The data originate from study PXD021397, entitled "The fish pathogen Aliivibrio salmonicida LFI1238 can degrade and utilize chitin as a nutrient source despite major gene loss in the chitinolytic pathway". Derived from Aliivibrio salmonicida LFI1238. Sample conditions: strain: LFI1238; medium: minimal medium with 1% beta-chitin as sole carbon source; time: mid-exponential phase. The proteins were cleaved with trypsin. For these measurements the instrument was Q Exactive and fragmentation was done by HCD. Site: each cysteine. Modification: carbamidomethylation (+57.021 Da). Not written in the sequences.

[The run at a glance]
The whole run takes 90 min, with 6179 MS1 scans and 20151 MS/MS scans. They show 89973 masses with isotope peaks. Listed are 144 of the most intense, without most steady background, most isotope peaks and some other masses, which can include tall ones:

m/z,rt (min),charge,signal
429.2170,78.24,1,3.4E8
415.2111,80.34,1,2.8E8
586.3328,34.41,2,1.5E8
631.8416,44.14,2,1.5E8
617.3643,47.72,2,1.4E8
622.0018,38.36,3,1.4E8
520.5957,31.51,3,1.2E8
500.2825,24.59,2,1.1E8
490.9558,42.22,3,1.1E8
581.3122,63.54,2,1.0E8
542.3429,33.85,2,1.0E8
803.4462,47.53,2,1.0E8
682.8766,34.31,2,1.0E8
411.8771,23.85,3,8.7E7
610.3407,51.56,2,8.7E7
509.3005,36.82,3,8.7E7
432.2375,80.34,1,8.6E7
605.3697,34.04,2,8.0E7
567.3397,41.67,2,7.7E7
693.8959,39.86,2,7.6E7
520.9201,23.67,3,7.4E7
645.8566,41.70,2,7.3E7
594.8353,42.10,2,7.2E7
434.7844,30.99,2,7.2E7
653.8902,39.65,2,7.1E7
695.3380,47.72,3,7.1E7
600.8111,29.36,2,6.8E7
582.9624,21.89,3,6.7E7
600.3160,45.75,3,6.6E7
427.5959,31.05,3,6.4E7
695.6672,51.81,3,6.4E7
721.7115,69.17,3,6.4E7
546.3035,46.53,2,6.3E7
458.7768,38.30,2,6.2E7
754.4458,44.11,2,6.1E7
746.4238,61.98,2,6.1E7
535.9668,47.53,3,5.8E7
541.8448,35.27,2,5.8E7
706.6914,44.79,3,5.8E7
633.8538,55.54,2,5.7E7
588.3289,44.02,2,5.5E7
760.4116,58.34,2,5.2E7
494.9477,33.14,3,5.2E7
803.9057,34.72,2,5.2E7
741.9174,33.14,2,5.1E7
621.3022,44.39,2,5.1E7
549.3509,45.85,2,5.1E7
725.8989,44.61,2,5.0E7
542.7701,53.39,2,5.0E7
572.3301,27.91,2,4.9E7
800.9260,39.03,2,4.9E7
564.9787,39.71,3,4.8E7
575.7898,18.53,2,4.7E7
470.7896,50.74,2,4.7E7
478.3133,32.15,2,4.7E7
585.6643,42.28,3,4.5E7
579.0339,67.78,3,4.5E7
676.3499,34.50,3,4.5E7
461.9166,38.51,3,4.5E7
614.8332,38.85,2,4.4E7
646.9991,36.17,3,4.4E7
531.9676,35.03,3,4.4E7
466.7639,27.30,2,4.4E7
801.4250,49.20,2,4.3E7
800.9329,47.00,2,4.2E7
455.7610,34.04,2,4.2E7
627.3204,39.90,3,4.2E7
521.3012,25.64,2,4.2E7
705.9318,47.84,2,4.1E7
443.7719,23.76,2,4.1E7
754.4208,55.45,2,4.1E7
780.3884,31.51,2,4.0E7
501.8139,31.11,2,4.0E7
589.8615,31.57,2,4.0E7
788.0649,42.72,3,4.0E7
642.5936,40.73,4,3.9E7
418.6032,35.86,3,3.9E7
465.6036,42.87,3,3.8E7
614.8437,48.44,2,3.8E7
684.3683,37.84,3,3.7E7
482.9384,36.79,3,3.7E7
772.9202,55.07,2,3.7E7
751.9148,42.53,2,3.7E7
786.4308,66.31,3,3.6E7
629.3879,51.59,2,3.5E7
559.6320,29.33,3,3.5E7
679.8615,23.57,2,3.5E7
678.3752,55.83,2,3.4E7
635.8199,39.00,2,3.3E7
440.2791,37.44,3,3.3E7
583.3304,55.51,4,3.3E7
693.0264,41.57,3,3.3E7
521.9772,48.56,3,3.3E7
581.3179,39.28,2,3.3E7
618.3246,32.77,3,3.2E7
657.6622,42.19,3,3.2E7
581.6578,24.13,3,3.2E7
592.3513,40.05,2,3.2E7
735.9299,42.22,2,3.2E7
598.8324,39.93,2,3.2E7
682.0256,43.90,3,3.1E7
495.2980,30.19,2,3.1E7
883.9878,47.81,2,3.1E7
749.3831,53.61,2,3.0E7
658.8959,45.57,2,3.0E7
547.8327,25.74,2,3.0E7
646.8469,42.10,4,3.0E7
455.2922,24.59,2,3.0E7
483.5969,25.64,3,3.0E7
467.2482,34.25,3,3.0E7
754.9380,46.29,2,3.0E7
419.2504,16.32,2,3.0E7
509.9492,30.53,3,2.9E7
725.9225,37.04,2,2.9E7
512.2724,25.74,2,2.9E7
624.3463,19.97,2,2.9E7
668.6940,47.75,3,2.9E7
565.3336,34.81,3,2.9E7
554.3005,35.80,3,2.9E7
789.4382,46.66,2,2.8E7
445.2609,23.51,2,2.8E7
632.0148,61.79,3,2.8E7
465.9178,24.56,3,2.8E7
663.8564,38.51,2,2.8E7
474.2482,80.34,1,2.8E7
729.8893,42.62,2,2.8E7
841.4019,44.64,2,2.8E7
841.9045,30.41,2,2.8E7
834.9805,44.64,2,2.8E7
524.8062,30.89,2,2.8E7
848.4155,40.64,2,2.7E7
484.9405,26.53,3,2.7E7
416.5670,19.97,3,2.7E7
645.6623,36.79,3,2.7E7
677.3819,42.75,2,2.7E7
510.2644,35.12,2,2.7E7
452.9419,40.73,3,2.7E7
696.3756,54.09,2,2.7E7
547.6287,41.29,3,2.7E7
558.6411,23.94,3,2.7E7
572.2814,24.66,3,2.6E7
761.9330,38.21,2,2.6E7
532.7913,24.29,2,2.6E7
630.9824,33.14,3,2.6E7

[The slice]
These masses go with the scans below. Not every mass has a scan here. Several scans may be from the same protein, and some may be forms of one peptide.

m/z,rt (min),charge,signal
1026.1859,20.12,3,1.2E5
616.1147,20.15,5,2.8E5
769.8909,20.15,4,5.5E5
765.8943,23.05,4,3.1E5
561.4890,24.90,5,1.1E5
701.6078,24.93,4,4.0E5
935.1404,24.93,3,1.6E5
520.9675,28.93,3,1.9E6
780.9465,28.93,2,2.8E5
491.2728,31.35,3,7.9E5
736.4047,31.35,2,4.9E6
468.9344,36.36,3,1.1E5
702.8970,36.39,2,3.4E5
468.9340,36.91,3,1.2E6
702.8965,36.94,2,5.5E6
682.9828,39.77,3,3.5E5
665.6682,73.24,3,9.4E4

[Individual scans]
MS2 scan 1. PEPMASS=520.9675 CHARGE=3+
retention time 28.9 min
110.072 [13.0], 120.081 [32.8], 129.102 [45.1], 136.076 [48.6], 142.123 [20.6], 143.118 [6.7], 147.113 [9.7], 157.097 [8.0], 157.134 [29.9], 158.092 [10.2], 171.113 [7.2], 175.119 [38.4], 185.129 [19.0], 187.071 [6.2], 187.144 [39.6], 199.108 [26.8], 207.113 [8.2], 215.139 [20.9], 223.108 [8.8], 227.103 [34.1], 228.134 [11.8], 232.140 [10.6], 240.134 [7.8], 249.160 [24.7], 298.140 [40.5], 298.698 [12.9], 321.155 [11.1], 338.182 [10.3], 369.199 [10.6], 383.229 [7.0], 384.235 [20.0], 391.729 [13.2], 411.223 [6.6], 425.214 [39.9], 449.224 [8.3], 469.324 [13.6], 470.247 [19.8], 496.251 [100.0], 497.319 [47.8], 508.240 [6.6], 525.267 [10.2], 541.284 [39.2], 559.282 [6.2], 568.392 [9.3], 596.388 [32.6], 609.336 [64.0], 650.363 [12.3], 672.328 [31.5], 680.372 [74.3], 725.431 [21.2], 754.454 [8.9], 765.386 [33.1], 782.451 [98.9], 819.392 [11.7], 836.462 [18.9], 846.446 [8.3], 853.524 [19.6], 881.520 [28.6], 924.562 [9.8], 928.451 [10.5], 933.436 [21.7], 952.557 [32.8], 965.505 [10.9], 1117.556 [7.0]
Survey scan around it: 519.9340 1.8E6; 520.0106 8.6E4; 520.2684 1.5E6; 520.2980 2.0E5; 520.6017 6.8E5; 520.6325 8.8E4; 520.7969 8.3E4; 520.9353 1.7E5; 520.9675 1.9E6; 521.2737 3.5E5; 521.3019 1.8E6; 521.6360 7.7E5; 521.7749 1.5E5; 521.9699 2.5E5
Suggested sequence: RVQLVEGVALASYR
Match probability: 0.99
From: Elongation factor Ts (tsf, B6EK56)
Peaks accounted for: {"120.081": "b2-NH3++", "129.102": "internal-GV-CO", "136.076": "immonium Y", "143.118": "internal-VA-CO", "157.097": "internal-GV", "157.134": "internal-AL-CO", "158.092": "y1-NH3", "171.113": "internal-VA", "175.119": "y1", "185.129": "internal-AL", "187.071": "internal-EG", "228.134": "internal-VQ", "298.698": "b5++", "321.155": "y2-NH3", "338.182": "y2", "384.235": "b3", "391.729": "b7++", "425.214": "y3", "469.324": "a4", "496.251": "y4", "497.319": "b4", "568.392": "a5", "596.388": "b5", "609.336": "y5", "680.372": "y6", "725.431": "b6", "754.454": "a7", "782.451": "b7", "836.462": "y8", "853.524": "a8", "881.520": "b8", "924.562": "a9", "952.557": "b9", "965.505": "y9"}
Likely also present: ITPEAINFMATHGR, 3+, precursor 519.93. Ions: b2 215.139, y2 232.140, y3 369.199, y4 470.247, y5 541.284, y6 672.328, y7 819.392, y8 933.436, y10 1117.556

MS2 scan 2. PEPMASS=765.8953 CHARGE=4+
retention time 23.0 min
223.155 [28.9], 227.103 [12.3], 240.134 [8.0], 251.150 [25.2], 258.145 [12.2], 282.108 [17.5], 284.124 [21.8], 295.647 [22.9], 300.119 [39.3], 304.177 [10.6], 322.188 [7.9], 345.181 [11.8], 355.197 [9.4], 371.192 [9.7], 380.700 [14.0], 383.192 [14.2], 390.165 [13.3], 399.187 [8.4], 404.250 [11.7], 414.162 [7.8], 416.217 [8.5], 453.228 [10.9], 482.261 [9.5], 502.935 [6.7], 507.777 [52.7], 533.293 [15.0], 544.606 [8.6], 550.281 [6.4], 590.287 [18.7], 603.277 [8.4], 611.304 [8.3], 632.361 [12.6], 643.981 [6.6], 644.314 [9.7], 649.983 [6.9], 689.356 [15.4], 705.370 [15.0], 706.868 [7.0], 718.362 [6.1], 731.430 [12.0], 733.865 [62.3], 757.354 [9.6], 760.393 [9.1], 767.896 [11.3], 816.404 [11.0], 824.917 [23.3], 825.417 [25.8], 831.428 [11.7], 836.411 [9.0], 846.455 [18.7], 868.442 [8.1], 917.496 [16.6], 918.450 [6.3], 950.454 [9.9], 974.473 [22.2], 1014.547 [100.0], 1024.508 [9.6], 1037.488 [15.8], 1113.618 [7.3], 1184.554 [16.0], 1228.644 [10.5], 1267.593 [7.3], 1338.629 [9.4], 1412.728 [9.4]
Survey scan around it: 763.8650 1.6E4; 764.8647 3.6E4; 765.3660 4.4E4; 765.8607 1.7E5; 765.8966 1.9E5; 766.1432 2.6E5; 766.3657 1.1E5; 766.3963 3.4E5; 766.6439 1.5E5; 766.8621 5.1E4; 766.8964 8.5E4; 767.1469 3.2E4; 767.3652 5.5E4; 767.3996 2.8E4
Suggested sequence: HIAMHVAASKPEYVNPSDVPADVVEKEK
Match probability: 0.99
From: Elongation factor Ts (tsf, B6EK56)
Peaks accounted for: {"223.155": "a2", "227.103": "internal-PE", "251.150": "b2", "258.145": "y2-H2O", "282.108": "internal-PSD-H2O", "284.124": "internal-PAD", "295.647": "b5++", "300.119": "internal-PSD", "304.177": "b3-H2O", "322.188": "b3", "345.181": "b6++", "355.197": "internal-KPE", "380.700": "b7++", "383.192": "internal-DVPA", "390.165": "internal-PEY", "399.187": "internal-PSDV", "404.250": "y3", "414.162": "internal-NPSD", "416.217": "b8++", "453.228": "b4", "482.261": "internal-PADVV", "507.777": "y9++", "533.293": "y4", "550.281": "b15+++", "590.287": "b5", "603.277": "internal-PEYVN", "611.304": "internal-PADVVE", "632.361": "y5", "649.983": "b18+++", "689.356": "b6", "706.868": "y13++", "718.362": "b13++", "731.430": "y6", "760.393": "b7", "767.896": "b14++", "816.404": "b15-NH3++", "824.917": "b15++", "825.417": "b15++ M+1", "831.428": "b8", "846.455": "y7", "917.496": "y8", "974.473": "b18++", "1014.547": "y9", "1113.618": "y10", "1228.644": "y11", "1412.728": "y13"}
Likely also present: KAM(+15.99)FSNMACSLVR, 2+, precursor 765.86. Ions: y6 705.370, y7 836.411, y8 950.454, y9 1037.488, y10 1184.554

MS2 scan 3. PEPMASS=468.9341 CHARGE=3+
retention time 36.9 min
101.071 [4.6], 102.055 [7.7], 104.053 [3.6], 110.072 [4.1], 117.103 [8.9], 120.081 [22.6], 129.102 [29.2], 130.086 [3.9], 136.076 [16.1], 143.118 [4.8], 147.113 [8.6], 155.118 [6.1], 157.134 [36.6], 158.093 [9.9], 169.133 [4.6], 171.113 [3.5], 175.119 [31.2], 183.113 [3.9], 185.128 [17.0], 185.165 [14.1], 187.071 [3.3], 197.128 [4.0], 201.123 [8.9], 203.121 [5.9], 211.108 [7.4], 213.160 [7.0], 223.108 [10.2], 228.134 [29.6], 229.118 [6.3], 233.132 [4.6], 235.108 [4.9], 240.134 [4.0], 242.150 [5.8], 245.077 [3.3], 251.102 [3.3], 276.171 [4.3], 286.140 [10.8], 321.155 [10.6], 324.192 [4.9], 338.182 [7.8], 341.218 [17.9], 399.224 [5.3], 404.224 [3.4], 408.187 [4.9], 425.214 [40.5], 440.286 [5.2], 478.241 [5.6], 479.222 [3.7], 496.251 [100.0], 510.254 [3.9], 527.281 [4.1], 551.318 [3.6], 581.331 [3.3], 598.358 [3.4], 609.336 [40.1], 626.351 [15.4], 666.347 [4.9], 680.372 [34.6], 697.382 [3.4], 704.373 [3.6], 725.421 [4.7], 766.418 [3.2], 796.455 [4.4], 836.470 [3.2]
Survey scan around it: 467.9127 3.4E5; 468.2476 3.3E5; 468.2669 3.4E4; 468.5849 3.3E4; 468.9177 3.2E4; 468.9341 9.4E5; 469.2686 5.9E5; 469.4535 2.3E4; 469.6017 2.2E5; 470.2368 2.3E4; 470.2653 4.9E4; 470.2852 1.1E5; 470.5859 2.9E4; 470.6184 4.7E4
Compared with scan 1, this peptide measures about 156.10 Da lighter. The peaks in common include scan 1's y1, y2, y3, y4, y5, y6 and y8. Shifted by that mass: that scan's b3 to 228.134 (b2 here), b4 to 341.218 (b3 here), b5 to 440.286 (b4 here), b7 to 626.351 (b6 here), b8 to 725.421 (b7 here).
Suggested sequence: VQLVEGVALASYR
Match probability: 0.99
From: Elongation factor Ts (tsf, B6EK56)
Peaks accounted for: {"101.071": "immonium Q", "102.055": "immonium E", "136.076": "immonium Y", "143.118": "internal-VA-CO", "157.134": "internal-AL-CO", "158.093": "y1-NH3", "171.113": "internal-VA", "175.119": "y1", "185.128": "internal-AL", "185.165": "internal-LV-CO", "187.071": "internal-EG", "201.123": "internal-VE-CO", "211.108": "b2-NH3", "213.160": "internal-LV", "223.108": "internal-SY-CO", "228.134": "b2", "229.118": "internal-VE", "242.150": "internal-QL", "251.102": "internal-SY", "286.140": "internal-VEG", "321.155": "y2-NH3", "324.192": "b3-NH3", "338.182": "y2", "341.218": "b3", "399.224": "internal-LVEG", "408.187": "y3-NH3", "425.214": "y3", "440.286": "b4", "478.241": "y4-H2O", "479.222": "y4-NH3", "496.251": "y4", "551.318": "b5-H2O", "598.358": "a6", "609.336": "y5", "626.351": "b6", "680.372": "y6", "725.421": "b7", "796.455": "b8", "836.470": "y8"}

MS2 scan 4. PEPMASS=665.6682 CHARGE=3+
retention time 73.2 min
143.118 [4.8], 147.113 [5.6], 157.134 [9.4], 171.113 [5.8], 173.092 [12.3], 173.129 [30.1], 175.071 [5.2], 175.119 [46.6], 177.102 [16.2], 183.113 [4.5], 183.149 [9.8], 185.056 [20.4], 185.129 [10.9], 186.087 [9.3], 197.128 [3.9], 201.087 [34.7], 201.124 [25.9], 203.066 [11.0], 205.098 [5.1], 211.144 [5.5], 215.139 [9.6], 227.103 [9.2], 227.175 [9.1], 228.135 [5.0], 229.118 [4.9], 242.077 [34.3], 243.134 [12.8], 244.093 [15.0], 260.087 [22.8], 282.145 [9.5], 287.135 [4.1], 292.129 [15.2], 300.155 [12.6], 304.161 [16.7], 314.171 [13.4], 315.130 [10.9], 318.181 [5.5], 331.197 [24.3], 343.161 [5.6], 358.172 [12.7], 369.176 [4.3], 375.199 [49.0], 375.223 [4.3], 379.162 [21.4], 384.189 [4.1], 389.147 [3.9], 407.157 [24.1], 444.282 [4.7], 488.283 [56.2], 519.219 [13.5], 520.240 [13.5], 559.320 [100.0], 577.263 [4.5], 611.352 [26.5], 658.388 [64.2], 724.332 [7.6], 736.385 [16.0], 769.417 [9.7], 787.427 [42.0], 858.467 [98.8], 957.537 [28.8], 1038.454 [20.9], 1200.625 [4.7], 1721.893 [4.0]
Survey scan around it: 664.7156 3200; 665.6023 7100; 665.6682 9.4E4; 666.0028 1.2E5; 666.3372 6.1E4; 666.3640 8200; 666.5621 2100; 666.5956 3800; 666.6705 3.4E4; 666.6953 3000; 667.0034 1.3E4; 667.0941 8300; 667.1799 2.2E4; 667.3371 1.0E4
Suggested sequence: DSGFLGFANEVAEVALAER
Match probability: 0.99
From: Elongation factor Ts (tsf, B6EK56)
Peaks accounted for: {"143.118": "internal-LG-CO", "157.134": "internal-AL-CO", "171.113": "internal-LG", "173.092": "internal-AE-CO", "175.071": "a2", "175.119": "y1", "177.102": "internal-GF-CO", "185.056": "b2-H2O", "185.129": "internal-AL", "186.087": "internal-AN", "201.087": "internal-AE", "201.124": "internal-EV-CO", "203.066": "b2", "205.098": "internal-GF", "229.118": "internal-EV", "242.077": "b3-H2O", "244.093": "internal-NE", "260.087": "b3", "282.145": "internal-EVA-H2O", "287.135": "y2-NH3", "292.129": "internal-SGF", "300.155": "internal-EVA", "304.161": "y2", "314.171": "internal-LAE", "315.130": "internal-ANE", "318.181": "internal-GFL", "343.161": "internal-NEV", "358.172": "y3-NH3", "375.199": "y3", "379.162": "a4", "389.147": "b4-H2O", "407.157": "b4", "488.283": "y4", "520.240": "b5", "559.320": "y5", "577.263": "b6", "658.388": "y6", "724.332": "b7", "769.417": "y7-H2O", "787.427": "y7", "858.467": "y8", "957.537": "y9", "1038.454": "b10", "1200.625": "y11"}

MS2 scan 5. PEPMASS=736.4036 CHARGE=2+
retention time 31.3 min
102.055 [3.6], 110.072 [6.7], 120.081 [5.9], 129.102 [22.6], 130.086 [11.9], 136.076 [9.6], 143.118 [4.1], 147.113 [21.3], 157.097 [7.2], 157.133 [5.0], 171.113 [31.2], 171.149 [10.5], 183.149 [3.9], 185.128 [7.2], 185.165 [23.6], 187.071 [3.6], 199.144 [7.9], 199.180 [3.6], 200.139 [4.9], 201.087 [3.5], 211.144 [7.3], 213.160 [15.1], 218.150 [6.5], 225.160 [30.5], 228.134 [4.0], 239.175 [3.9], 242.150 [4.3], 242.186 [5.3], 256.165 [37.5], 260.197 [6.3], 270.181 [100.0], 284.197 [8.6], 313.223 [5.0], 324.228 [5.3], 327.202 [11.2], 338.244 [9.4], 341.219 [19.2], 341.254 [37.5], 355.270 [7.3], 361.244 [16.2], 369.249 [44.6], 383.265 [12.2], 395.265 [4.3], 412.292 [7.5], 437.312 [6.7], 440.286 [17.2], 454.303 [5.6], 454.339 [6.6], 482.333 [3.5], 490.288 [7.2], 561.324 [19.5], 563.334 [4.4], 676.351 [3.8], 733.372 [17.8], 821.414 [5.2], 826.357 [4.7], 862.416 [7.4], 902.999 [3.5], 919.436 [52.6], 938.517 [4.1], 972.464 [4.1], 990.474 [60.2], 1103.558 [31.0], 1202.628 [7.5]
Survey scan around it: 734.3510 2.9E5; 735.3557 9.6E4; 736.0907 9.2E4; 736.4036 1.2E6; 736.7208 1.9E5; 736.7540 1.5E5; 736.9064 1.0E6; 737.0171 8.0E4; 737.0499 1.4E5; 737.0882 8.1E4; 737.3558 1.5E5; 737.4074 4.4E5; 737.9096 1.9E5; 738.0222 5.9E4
Suggested sequence: IGVVIAGEGDAETLK
Match probability: 0.99
From: Elongation factor Ts (tsf, B6EK56)
Peaks accounted for: {"102.055": "immonium E", "129.102": "y1-H2O", "130.086": "y1-NH3", "143.118": "a2", "147.113": "y1", "157.097": "internal-GV", "157.133": "internal-IA-CO", "171.113": "b2", "171.149": "internal-VV-CO", "185.128": "internal-IA", "185.165": "internal-VI-CO", "187.071": "internal-GE", "199.144": "internal-VV", "201.087": "internal-AE", "213.160": "internal-VI", "242.150": "internal-IAG", "242.186": "a3", "256.165": "internal-GVV", "260.197": "y2", "270.181": "b3", "284.197": "internal-VIA", "341.219": "internal-VIAG", "341.254": "a4", "361.244": "y3", "369.249": "b4", "383.265": "internal-VVIA", "454.339": "a5", "482.333": "b5", "490.288": "y4", "561.324": "y5", "676.351": "y6", "733.372": "y7", "862.416": "y8", "919.436": "y9", "972.464": "y10-H2O", "990.474": "y10", "1103.558": "y11", "1202.628": "y12"}

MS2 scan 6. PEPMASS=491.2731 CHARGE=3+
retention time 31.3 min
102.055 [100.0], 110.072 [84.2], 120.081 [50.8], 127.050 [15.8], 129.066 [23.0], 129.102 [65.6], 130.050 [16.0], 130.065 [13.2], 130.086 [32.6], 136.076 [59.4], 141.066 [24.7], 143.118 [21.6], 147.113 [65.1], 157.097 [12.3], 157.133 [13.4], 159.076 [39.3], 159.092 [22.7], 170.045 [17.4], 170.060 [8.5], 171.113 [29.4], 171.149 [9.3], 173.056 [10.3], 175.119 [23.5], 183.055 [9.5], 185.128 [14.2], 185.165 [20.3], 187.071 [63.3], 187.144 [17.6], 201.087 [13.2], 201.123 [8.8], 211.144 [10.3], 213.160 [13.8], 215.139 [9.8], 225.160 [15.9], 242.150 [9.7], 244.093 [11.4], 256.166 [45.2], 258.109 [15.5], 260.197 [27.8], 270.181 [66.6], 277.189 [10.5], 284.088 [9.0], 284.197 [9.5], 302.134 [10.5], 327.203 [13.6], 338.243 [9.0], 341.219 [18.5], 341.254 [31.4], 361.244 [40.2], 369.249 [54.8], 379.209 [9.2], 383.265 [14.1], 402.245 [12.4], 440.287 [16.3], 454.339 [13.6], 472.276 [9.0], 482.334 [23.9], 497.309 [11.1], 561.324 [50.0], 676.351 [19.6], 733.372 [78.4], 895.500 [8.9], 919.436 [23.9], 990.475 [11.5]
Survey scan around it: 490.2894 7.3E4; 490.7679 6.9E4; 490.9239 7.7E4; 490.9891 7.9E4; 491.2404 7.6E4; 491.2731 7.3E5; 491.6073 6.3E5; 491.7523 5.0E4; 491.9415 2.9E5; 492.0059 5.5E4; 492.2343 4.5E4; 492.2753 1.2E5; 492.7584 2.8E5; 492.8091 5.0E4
Same neutral mass as scan 5, in a different charge state and at about the same time. The peaks in common include scan 5's y1, y2, y3, y5, y6, y7, y9 and y10.
Suggested sequence: IGVVIAGEGDAETLK
Match probability: 0.99
From: Elongation factor Ts (tsf, B6EK56)
Peaks accounted for: {"102.055": "immonium E", "129.102": "y1-H2O", "130.086": "y1-NH3", "143.118": "a2", "147.113": "y1", "171.113": "b2", "242.150": "internal-IAG", "244.093": "internal-GEG", "256.166": "internal-GVV", "258.109": "internal-AGE", "260.197": "y2", "270.181": "b3", "284.197": "internal-VIA", "302.134": "internal-AET", "341.219": "internal-VIAG", "341.254": "a4", "361.244": "y3", "369.249": "b4", "383.265": "internal-VVIA", "454.339": "a5", "472.276": "y4-H2O", "482.334": "b5", "561.324": "y5", "676.351": "y6", "733.372": "y7", "919.436": "y9", "990.475": "y10"}

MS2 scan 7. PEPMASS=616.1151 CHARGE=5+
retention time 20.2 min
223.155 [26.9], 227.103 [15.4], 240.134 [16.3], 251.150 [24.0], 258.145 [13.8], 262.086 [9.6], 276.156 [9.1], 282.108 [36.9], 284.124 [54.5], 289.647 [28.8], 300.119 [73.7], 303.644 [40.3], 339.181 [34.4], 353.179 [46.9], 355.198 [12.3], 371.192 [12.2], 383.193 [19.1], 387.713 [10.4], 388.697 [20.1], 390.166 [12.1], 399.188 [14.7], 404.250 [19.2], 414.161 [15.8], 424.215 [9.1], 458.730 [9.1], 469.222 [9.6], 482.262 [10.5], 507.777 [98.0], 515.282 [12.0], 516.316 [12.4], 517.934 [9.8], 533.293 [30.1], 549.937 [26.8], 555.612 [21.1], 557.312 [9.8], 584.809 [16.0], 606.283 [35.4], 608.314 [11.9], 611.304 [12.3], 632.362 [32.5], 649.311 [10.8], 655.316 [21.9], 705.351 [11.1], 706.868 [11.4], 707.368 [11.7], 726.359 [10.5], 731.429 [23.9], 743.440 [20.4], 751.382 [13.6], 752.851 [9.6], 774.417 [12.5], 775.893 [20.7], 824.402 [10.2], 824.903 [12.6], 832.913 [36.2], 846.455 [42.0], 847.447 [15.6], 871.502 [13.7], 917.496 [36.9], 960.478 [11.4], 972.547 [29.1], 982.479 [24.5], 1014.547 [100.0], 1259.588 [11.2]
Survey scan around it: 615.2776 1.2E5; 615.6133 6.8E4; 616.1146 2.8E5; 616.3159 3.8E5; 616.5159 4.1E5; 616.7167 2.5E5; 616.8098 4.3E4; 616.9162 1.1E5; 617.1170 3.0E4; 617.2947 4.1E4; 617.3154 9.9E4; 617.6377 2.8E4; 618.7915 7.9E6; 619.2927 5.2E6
Relative to scan 2, this peptide measures about 15.99 Da heavier. The peaks in common include scan 2's y4, y5, y6, y7, y8, y9, y9++ and y13++. Moved by the same mass, divided by the ion's charge: that scan's b4 to 469.222, b5 to 606.283, b5++ to 303.644, b6 to 705.351, b6++ to 353.179.
Suggested sequence: HIAM(+15.99)HVAASKPEYVNPSDVPADVVEKEK
Match probability: 0.99
From: Elongation factor Ts (tsf, B6EK56)
Peaks accounted for: {"223.155": "a2", "227.103": "internal-PE", "251.150": "b2", "258.145": "y2-H2O", "276.156": "y2", "282.108": "internal-PSD-H2O", "284.124": "internal-PAD", "300.119": "internal-PSD", "303.644": "b5++", "353.179": "b6++", "355.198": "internal-KPE", "383.193": "internal-DVPA", "388.697": "b7++", "390.166": "internal-PEY", "399.188": "internal-PSDV", "404.250": "y3", "414.161": "internal-NPSD", "424.215": "b8++", "458.730": "b9-H2O++", "469.222": "b4", "482.262": "internal-PADVV", "507.777": "y9++", "515.282": "y4-H2O", "533.293": "y4", "555.612": "b15+++", "557.312": "y10++", "606.283": "b5", "611.304": "internal-PADVVE", "632.362": "y5", "655.316": "b18+++", "705.351": "b6", "706.868": "y13++", "707.368": "y13++ M+1", "726.359": "b13++", "731.429": "y6", "775.893": "b14++", "824.402": "b15-NH3++", "824.903": "b15-NH3++ M+1", "832.913": "b15++", "846.455": "y7", "917.496": "y8", "982.479": "b18++", "1014.547": "y9"}

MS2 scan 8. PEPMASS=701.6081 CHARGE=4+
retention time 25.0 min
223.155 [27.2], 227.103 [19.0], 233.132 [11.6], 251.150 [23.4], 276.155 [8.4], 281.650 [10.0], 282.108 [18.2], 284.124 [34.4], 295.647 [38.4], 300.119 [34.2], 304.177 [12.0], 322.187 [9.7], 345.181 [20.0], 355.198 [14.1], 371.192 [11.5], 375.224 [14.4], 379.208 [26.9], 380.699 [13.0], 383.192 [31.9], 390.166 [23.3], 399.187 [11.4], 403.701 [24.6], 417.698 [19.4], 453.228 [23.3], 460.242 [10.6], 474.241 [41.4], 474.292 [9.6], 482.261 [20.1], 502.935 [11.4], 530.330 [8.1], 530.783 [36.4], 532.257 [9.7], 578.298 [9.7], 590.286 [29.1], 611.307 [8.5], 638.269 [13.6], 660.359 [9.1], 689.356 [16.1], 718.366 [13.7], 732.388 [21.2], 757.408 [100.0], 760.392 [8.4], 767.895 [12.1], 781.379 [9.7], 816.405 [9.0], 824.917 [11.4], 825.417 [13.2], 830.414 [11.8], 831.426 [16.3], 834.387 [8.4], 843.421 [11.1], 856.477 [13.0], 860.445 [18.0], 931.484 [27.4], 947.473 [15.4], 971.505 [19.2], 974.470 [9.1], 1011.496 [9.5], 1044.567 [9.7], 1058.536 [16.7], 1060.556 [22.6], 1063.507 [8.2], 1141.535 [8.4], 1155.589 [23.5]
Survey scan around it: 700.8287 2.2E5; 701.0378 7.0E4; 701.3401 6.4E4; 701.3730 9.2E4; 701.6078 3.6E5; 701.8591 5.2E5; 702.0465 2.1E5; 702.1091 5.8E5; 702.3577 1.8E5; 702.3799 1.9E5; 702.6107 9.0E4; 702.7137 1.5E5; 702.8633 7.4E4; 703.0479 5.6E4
Relative to scan 2, this peptide measures about 257.15 Da lighter. Shared peaks include scan 2's b6++, b7, b7++, b8, b13++, b14++, b15++ and b18++. Shifted by that mass, divided by the ion's charge: scan 2's y6 to 474.292 (y4 here), y8 to 660.359 (y6 here), y9 to 757.408 (y7 here), y9++ to 379.208 (y7++ here), y10 to 856.477 (y8 here).
Suggested sequence: HIAMHVAASKPEYVNPSDVPADVVEK
Match probability: 0.99
From: Elongation factor Ts (tsf, B6EK56)
Peaks accounted for: {"223.155": "a2", "227.103": "internal-PE", "251.150": "b2", "276.155": "y2", "282.108": "internal-PSD-H2O", "284.124": "internal-PAD", "295.647": "b5++", "300.119": "internal-PSD", "304.177": "b3-H2O", "322.187": "b3", "345.181": "b6++", "355.198": "internal-KPE", "375.224": "y3", "379.208": "y7++", "380.699": "b7++", "383.192": "internal-DVPA", "390.166": "internal-PEY", "399.187": "internal-PSDV", "453.228": "b4", "474.292": "y4", "482.261": "internal-PADVV", "578.298": "y11++", "590.286": "b5", "611.307": "internal-PADVVE", "660.359": "y6", "689.356": "b6", "718.366": "b13++", "757.408": "y7", "760.392": "b7", "767.895": "b14++", "816.405": "b15-NH3++", "824.917": "b15++", "825.417": "b15++ M+1", "831.426": "b8", "843.421": "b24+++", "856.477": "y8", "971.505": "y9", "974.470": "b18++", "1058.536": "y10", "1155.589": "y11"}
Likely also present: AYEHHPVILIAQSDIQAAK, 3+, precursor 702.05. Ions: y5 530.330, b5 638.269, y7 732.388, b7 834.387, y8 860.445, y9 931.484, b8 947.473, y10 1044.567, b9 1060.556

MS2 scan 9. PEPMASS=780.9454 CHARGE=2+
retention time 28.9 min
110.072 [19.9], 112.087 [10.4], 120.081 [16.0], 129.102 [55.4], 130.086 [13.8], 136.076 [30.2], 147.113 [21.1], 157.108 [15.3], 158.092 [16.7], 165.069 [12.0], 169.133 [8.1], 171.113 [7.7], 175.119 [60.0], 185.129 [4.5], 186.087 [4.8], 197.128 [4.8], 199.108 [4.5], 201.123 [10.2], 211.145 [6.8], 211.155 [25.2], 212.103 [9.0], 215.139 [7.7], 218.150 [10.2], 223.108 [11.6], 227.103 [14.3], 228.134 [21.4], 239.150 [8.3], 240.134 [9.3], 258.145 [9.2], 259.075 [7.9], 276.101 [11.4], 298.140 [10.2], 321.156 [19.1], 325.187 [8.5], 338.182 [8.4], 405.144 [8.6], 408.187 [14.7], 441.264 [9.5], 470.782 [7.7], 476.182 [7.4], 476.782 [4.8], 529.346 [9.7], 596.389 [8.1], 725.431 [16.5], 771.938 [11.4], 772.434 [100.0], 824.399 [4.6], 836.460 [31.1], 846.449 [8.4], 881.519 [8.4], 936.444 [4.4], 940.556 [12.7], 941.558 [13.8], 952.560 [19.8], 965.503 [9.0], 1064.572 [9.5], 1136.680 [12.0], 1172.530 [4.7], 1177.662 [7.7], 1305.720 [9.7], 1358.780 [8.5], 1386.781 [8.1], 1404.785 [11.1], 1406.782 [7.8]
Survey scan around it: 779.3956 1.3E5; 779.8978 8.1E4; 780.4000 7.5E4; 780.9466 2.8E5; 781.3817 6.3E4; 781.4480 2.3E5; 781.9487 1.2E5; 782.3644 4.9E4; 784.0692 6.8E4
The same neutral mass as scan 1, in a different charge state and at about the same time. The peaks in common include that scan's b5, b6, b8, b9, y1, y2, y8 and y9.
Suggested sequence: RVQLVEGVALASYR
Match probability: 0.99
From: Elongation factor Ts (tsf, B6EK56)
Peaks accounted for: {"112.087": "immonium R-NH3", "136.076": "immonium Y", "157.108": "y1-H2O", "158.092": "y1-NH3", "171.113": "internal-VA", "175.119": "y1", "185.129": "internal-AL", "228.134": "internal-VQ", "239.150": "b2-NH3", "321.156": "y2-NH3", "338.182": "y2", "408.187": "y3-NH3", "441.264": "b8++", "476.782": "b9++", "596.389": "b5", "725.431": "b6", "771.938": "precursor-H2O++", "772.434": "precursor-NH3++", "836.460": "y8", "881.519": "b8", "952.560": "b9", "965.503": "y9", "1064.572": "y10", "1136.680": "b11", "1177.662": "y11", "1305.720": "y12", "1358.780": "a13", "1386.781": "b13", "1404.785": "y13"}

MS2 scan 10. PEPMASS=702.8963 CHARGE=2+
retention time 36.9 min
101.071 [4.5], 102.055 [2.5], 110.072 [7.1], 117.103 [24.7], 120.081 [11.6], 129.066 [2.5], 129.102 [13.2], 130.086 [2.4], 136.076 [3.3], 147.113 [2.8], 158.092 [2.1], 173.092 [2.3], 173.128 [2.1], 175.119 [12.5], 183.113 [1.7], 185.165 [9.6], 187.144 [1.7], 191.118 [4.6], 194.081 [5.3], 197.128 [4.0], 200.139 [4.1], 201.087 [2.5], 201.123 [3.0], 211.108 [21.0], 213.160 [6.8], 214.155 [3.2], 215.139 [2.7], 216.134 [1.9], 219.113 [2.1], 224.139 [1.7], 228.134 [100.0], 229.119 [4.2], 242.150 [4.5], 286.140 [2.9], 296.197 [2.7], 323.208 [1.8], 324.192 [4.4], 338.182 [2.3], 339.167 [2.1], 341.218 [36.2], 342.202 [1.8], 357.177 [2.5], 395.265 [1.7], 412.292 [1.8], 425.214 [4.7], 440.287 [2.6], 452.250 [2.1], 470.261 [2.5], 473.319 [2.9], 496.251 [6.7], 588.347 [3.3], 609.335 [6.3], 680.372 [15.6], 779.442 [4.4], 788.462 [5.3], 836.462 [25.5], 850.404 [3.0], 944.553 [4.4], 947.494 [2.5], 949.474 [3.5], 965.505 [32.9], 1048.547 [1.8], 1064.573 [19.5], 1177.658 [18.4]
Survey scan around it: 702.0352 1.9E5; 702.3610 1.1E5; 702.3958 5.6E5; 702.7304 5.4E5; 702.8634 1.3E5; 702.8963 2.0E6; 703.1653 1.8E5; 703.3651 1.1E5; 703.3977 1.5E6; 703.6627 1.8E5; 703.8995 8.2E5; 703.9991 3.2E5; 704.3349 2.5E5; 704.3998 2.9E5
The same neutral mass as scan 3, in a different charge state and at about the same time. Recurring here: that scan's b4, y1, y2, y3, y4, y5, y6 and y8.
Suggested sequence: VQLVEGVALASYR
Match probability: 0.99
From: Elongation factor Ts (tsf, B6EK56)
Peaks accounted for: {"101.071": "immonium Q", "102.055": "immonium E", "136.076": "immonium Y", "158.092": "y1-NH3", "175.119": "y1", "185.165": "internal-LV-CO", "200.139": "a2", "201.123": "internal-VE-CO", "211.108": "b2-NH3", "213.160": "internal-LV", "214.155": "internal-QL-CO", "228.134": "b2", "229.119": "internal-VE", "242.150": "internal-QL", "286.140": "internal-VEG", "323.208": "b3-H2O", "324.192": "b3-NH3", "338.182": "y2", "341.218": "b3", "342.202": "internal-LVE", "357.177": "internal-EGVA", "412.292": "a4", "425.214": "y3", "440.287": "b4", "470.261": "internal-QLVE", "496.251": "y4", "609.335": "y5", "680.372": "y6", "779.442": "y7", "836.462": "y8", "947.494": "y9-H2O", "965.505": "y9", "1064.573": "y10", "1177.658": "y11"}

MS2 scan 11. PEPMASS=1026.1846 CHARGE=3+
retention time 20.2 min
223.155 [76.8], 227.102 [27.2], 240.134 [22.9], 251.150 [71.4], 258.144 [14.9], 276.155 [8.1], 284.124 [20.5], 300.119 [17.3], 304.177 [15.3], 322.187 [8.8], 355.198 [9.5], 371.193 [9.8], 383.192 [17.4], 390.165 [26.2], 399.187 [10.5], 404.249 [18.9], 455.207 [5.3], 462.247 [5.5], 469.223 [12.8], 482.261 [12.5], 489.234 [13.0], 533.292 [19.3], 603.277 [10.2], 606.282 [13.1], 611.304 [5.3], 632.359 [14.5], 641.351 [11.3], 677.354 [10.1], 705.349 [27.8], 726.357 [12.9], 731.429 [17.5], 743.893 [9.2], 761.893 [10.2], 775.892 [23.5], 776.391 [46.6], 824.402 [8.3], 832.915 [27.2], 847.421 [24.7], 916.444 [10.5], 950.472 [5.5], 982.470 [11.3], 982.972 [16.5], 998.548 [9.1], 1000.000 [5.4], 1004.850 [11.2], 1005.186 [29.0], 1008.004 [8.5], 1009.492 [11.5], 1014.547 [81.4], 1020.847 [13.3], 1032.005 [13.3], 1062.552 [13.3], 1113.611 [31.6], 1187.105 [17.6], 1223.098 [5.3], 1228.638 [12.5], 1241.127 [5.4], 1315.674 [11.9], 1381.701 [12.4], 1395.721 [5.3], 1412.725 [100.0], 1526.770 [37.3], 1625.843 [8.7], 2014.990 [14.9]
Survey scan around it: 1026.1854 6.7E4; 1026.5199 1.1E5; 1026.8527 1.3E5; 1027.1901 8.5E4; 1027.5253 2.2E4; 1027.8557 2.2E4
Same neutral mass as scan 7, in a different charge state and at about the same time. Shared peaks include that scan's b15++, b18++, y2, y3, y4, y5, y6 and y9.
Suggested sequence: HIAM(+15.99)HVAASKPEYVNPSDVPADVVEKEK
Match probability: 0.99
From: Elongation factor Ts (tsf, B6EK56)
Peaks accounted for: {"223.155": "a2", "227.102": "internal-PE", "251.150": "b2", "258.144": "y2-H2O", "276.155": "y2", "284.124": "internal-PAD", "300.119": "internal-PSD", "304.177": "b3-H2O", "322.187": "b3", "355.198": "internal-KPE", "383.192": "internal-DVPA", "390.165": "internal-PEY", "399.187": "internal-PSDV", "404.249": "y3", "455.207": "internal-AM(+15.99)HV", "469.223": "b4", "482.261": "internal-PADVV", "489.234": "internal-PEYV", "533.292": "y4", "603.277": "internal-PEYVN", "606.282": "b5", "611.304": "internal-PADVVE", "632.359": "y5", "641.351": "b6-CH4SO", "677.354": "a6", "705.349": "b6", "726.357": "b13++", "731.429": "y6", "775.892": "b14++", "776.391": "b7", "824.402": "b15-NH3++", "832.915": "b15++", "847.421": "b8", "916.444": "b9-H2O", "950.472": "y17-H2O++", "982.470": "b18++", "982.972": "b18++ M+1", "998.548": "b10-CH4SO", "1004.850": "precursor-CH4SO+++", "1005.186": "precursor-CH4SO+++ M+1", "1008.004": "y18++", "1014.547": "y9", "1032.005": "b19++", "1062.552": "b10", "1113.611": "y10", "1223.098": "b23++", "1228.638": "y11", "1315.674": "y12", "1412.725": "y13", "1526.770": "y14", "1625.843": "y15", "2014.990": "y18"}

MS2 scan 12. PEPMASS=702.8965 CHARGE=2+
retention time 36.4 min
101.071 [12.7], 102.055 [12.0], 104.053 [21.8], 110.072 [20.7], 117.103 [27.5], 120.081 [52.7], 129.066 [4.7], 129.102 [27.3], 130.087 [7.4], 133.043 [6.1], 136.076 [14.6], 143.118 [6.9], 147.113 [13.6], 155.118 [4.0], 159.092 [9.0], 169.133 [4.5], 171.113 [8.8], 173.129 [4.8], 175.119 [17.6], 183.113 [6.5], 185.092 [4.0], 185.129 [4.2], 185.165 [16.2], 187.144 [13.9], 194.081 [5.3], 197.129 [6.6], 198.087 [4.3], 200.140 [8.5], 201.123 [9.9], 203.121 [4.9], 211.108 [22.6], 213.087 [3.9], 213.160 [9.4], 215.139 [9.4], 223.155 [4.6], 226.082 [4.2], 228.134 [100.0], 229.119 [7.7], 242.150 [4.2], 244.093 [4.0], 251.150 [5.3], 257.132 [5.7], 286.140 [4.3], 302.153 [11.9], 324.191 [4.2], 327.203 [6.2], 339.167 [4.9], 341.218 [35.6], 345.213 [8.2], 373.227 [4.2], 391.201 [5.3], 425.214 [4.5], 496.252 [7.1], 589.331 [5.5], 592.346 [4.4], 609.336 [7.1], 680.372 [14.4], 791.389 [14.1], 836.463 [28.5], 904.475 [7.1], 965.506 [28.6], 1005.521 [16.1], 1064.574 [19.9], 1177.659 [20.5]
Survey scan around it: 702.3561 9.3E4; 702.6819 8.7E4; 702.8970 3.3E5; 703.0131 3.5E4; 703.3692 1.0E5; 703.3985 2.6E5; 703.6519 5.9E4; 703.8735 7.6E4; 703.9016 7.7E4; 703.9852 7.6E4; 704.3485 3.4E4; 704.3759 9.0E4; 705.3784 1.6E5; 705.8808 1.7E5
The same precursor as scan 10 and at about the same time. The peaks in common include that scan's y3, y4, y5, y6, y8, y9, y10 and y11.
Suggested sequence: VQLVEGVALASYR
Match probability: 0.99
From: Elongation factor Ts (tsf, B6EK56)
Peaks accounted for: {"101.071": "immonium Q", "102.055": "immonium E", "136.076": "immonium Y", "175.119": "y1", "185.129": "internal-AL", "185.165": "internal-LV-CO", "200.140": "a2", "201.123": "internal-VE-CO", "211.108": "b2-NH3", "213.160": "internal-LV", "228.134": "b2", "229.119": "internal-VE", "242.150": "internal-QL", "286.140": "internal-VEG", "324.191": "b3-NH3", "341.218": "b3", "425.214": "y3", "496.252": "y4", "589.331": "y11++", "609.336": "y5", "680.372": "y6", "836.463": "y8", "965.506": "y9", "1064.574": "y10", "1177.659": "y11"}
Likely also present: IGMVTISDVEVSR, 2+, precursor 703.37. Ions: b2 171.113, b3 302.153, y7 791.389, y8 904.475, y9 1005.521

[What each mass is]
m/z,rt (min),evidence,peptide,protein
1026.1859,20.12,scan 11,HIAM(+15.99)HVAASKPEYVNPSDVPADVVEKEK,tsf
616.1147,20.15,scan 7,HIAM(+15.99)HVAASKPEYVNPSDVPADVVEKEK,tsf
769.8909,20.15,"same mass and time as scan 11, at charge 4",HIAM(+15.99)HVAASKPEYVNPSDVPADVVEKEK,tsf
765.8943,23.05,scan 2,HIAMHVAASKPEYVNPSDVPADVVEKEK,tsf
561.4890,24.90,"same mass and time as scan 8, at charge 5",HIAMHVAASKPEYVNPSDVPADVVEK,tsf
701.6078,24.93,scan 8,HIAMHVAASKPEYVNPSDVPADVVEK,tsf
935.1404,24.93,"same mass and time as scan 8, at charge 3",HIAMHVAASKPEYVNPSDVPADVVEK,tsf
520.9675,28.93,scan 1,RVQLVEGVALASYR,tsf
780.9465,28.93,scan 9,RVQLVEGVALASYR,tsf
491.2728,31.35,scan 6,IGVVIAGEGDAETLK,tsf
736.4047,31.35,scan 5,IGVVIAGEGDAETLK,tsf
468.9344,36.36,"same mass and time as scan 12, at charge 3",VQLVEGVALASYR,tsf
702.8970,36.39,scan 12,VQLVEGVALASYR,tsf
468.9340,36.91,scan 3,VQLVEGVALASYR,tsf
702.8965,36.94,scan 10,VQLVEGVALASYR,tsf
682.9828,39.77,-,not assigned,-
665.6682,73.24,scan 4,DSGFLGFANEVAEVALAER,tsf

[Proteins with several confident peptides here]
- Scans 1, 2, 3, 4, 5, 6, 7, 8, 9, 10, 11 and 12: 6 peptides of Elongation factor Ts (tsf, B6EK56). These scans cover residues 86-104, 134-147 and 152-194 of its 282 residues.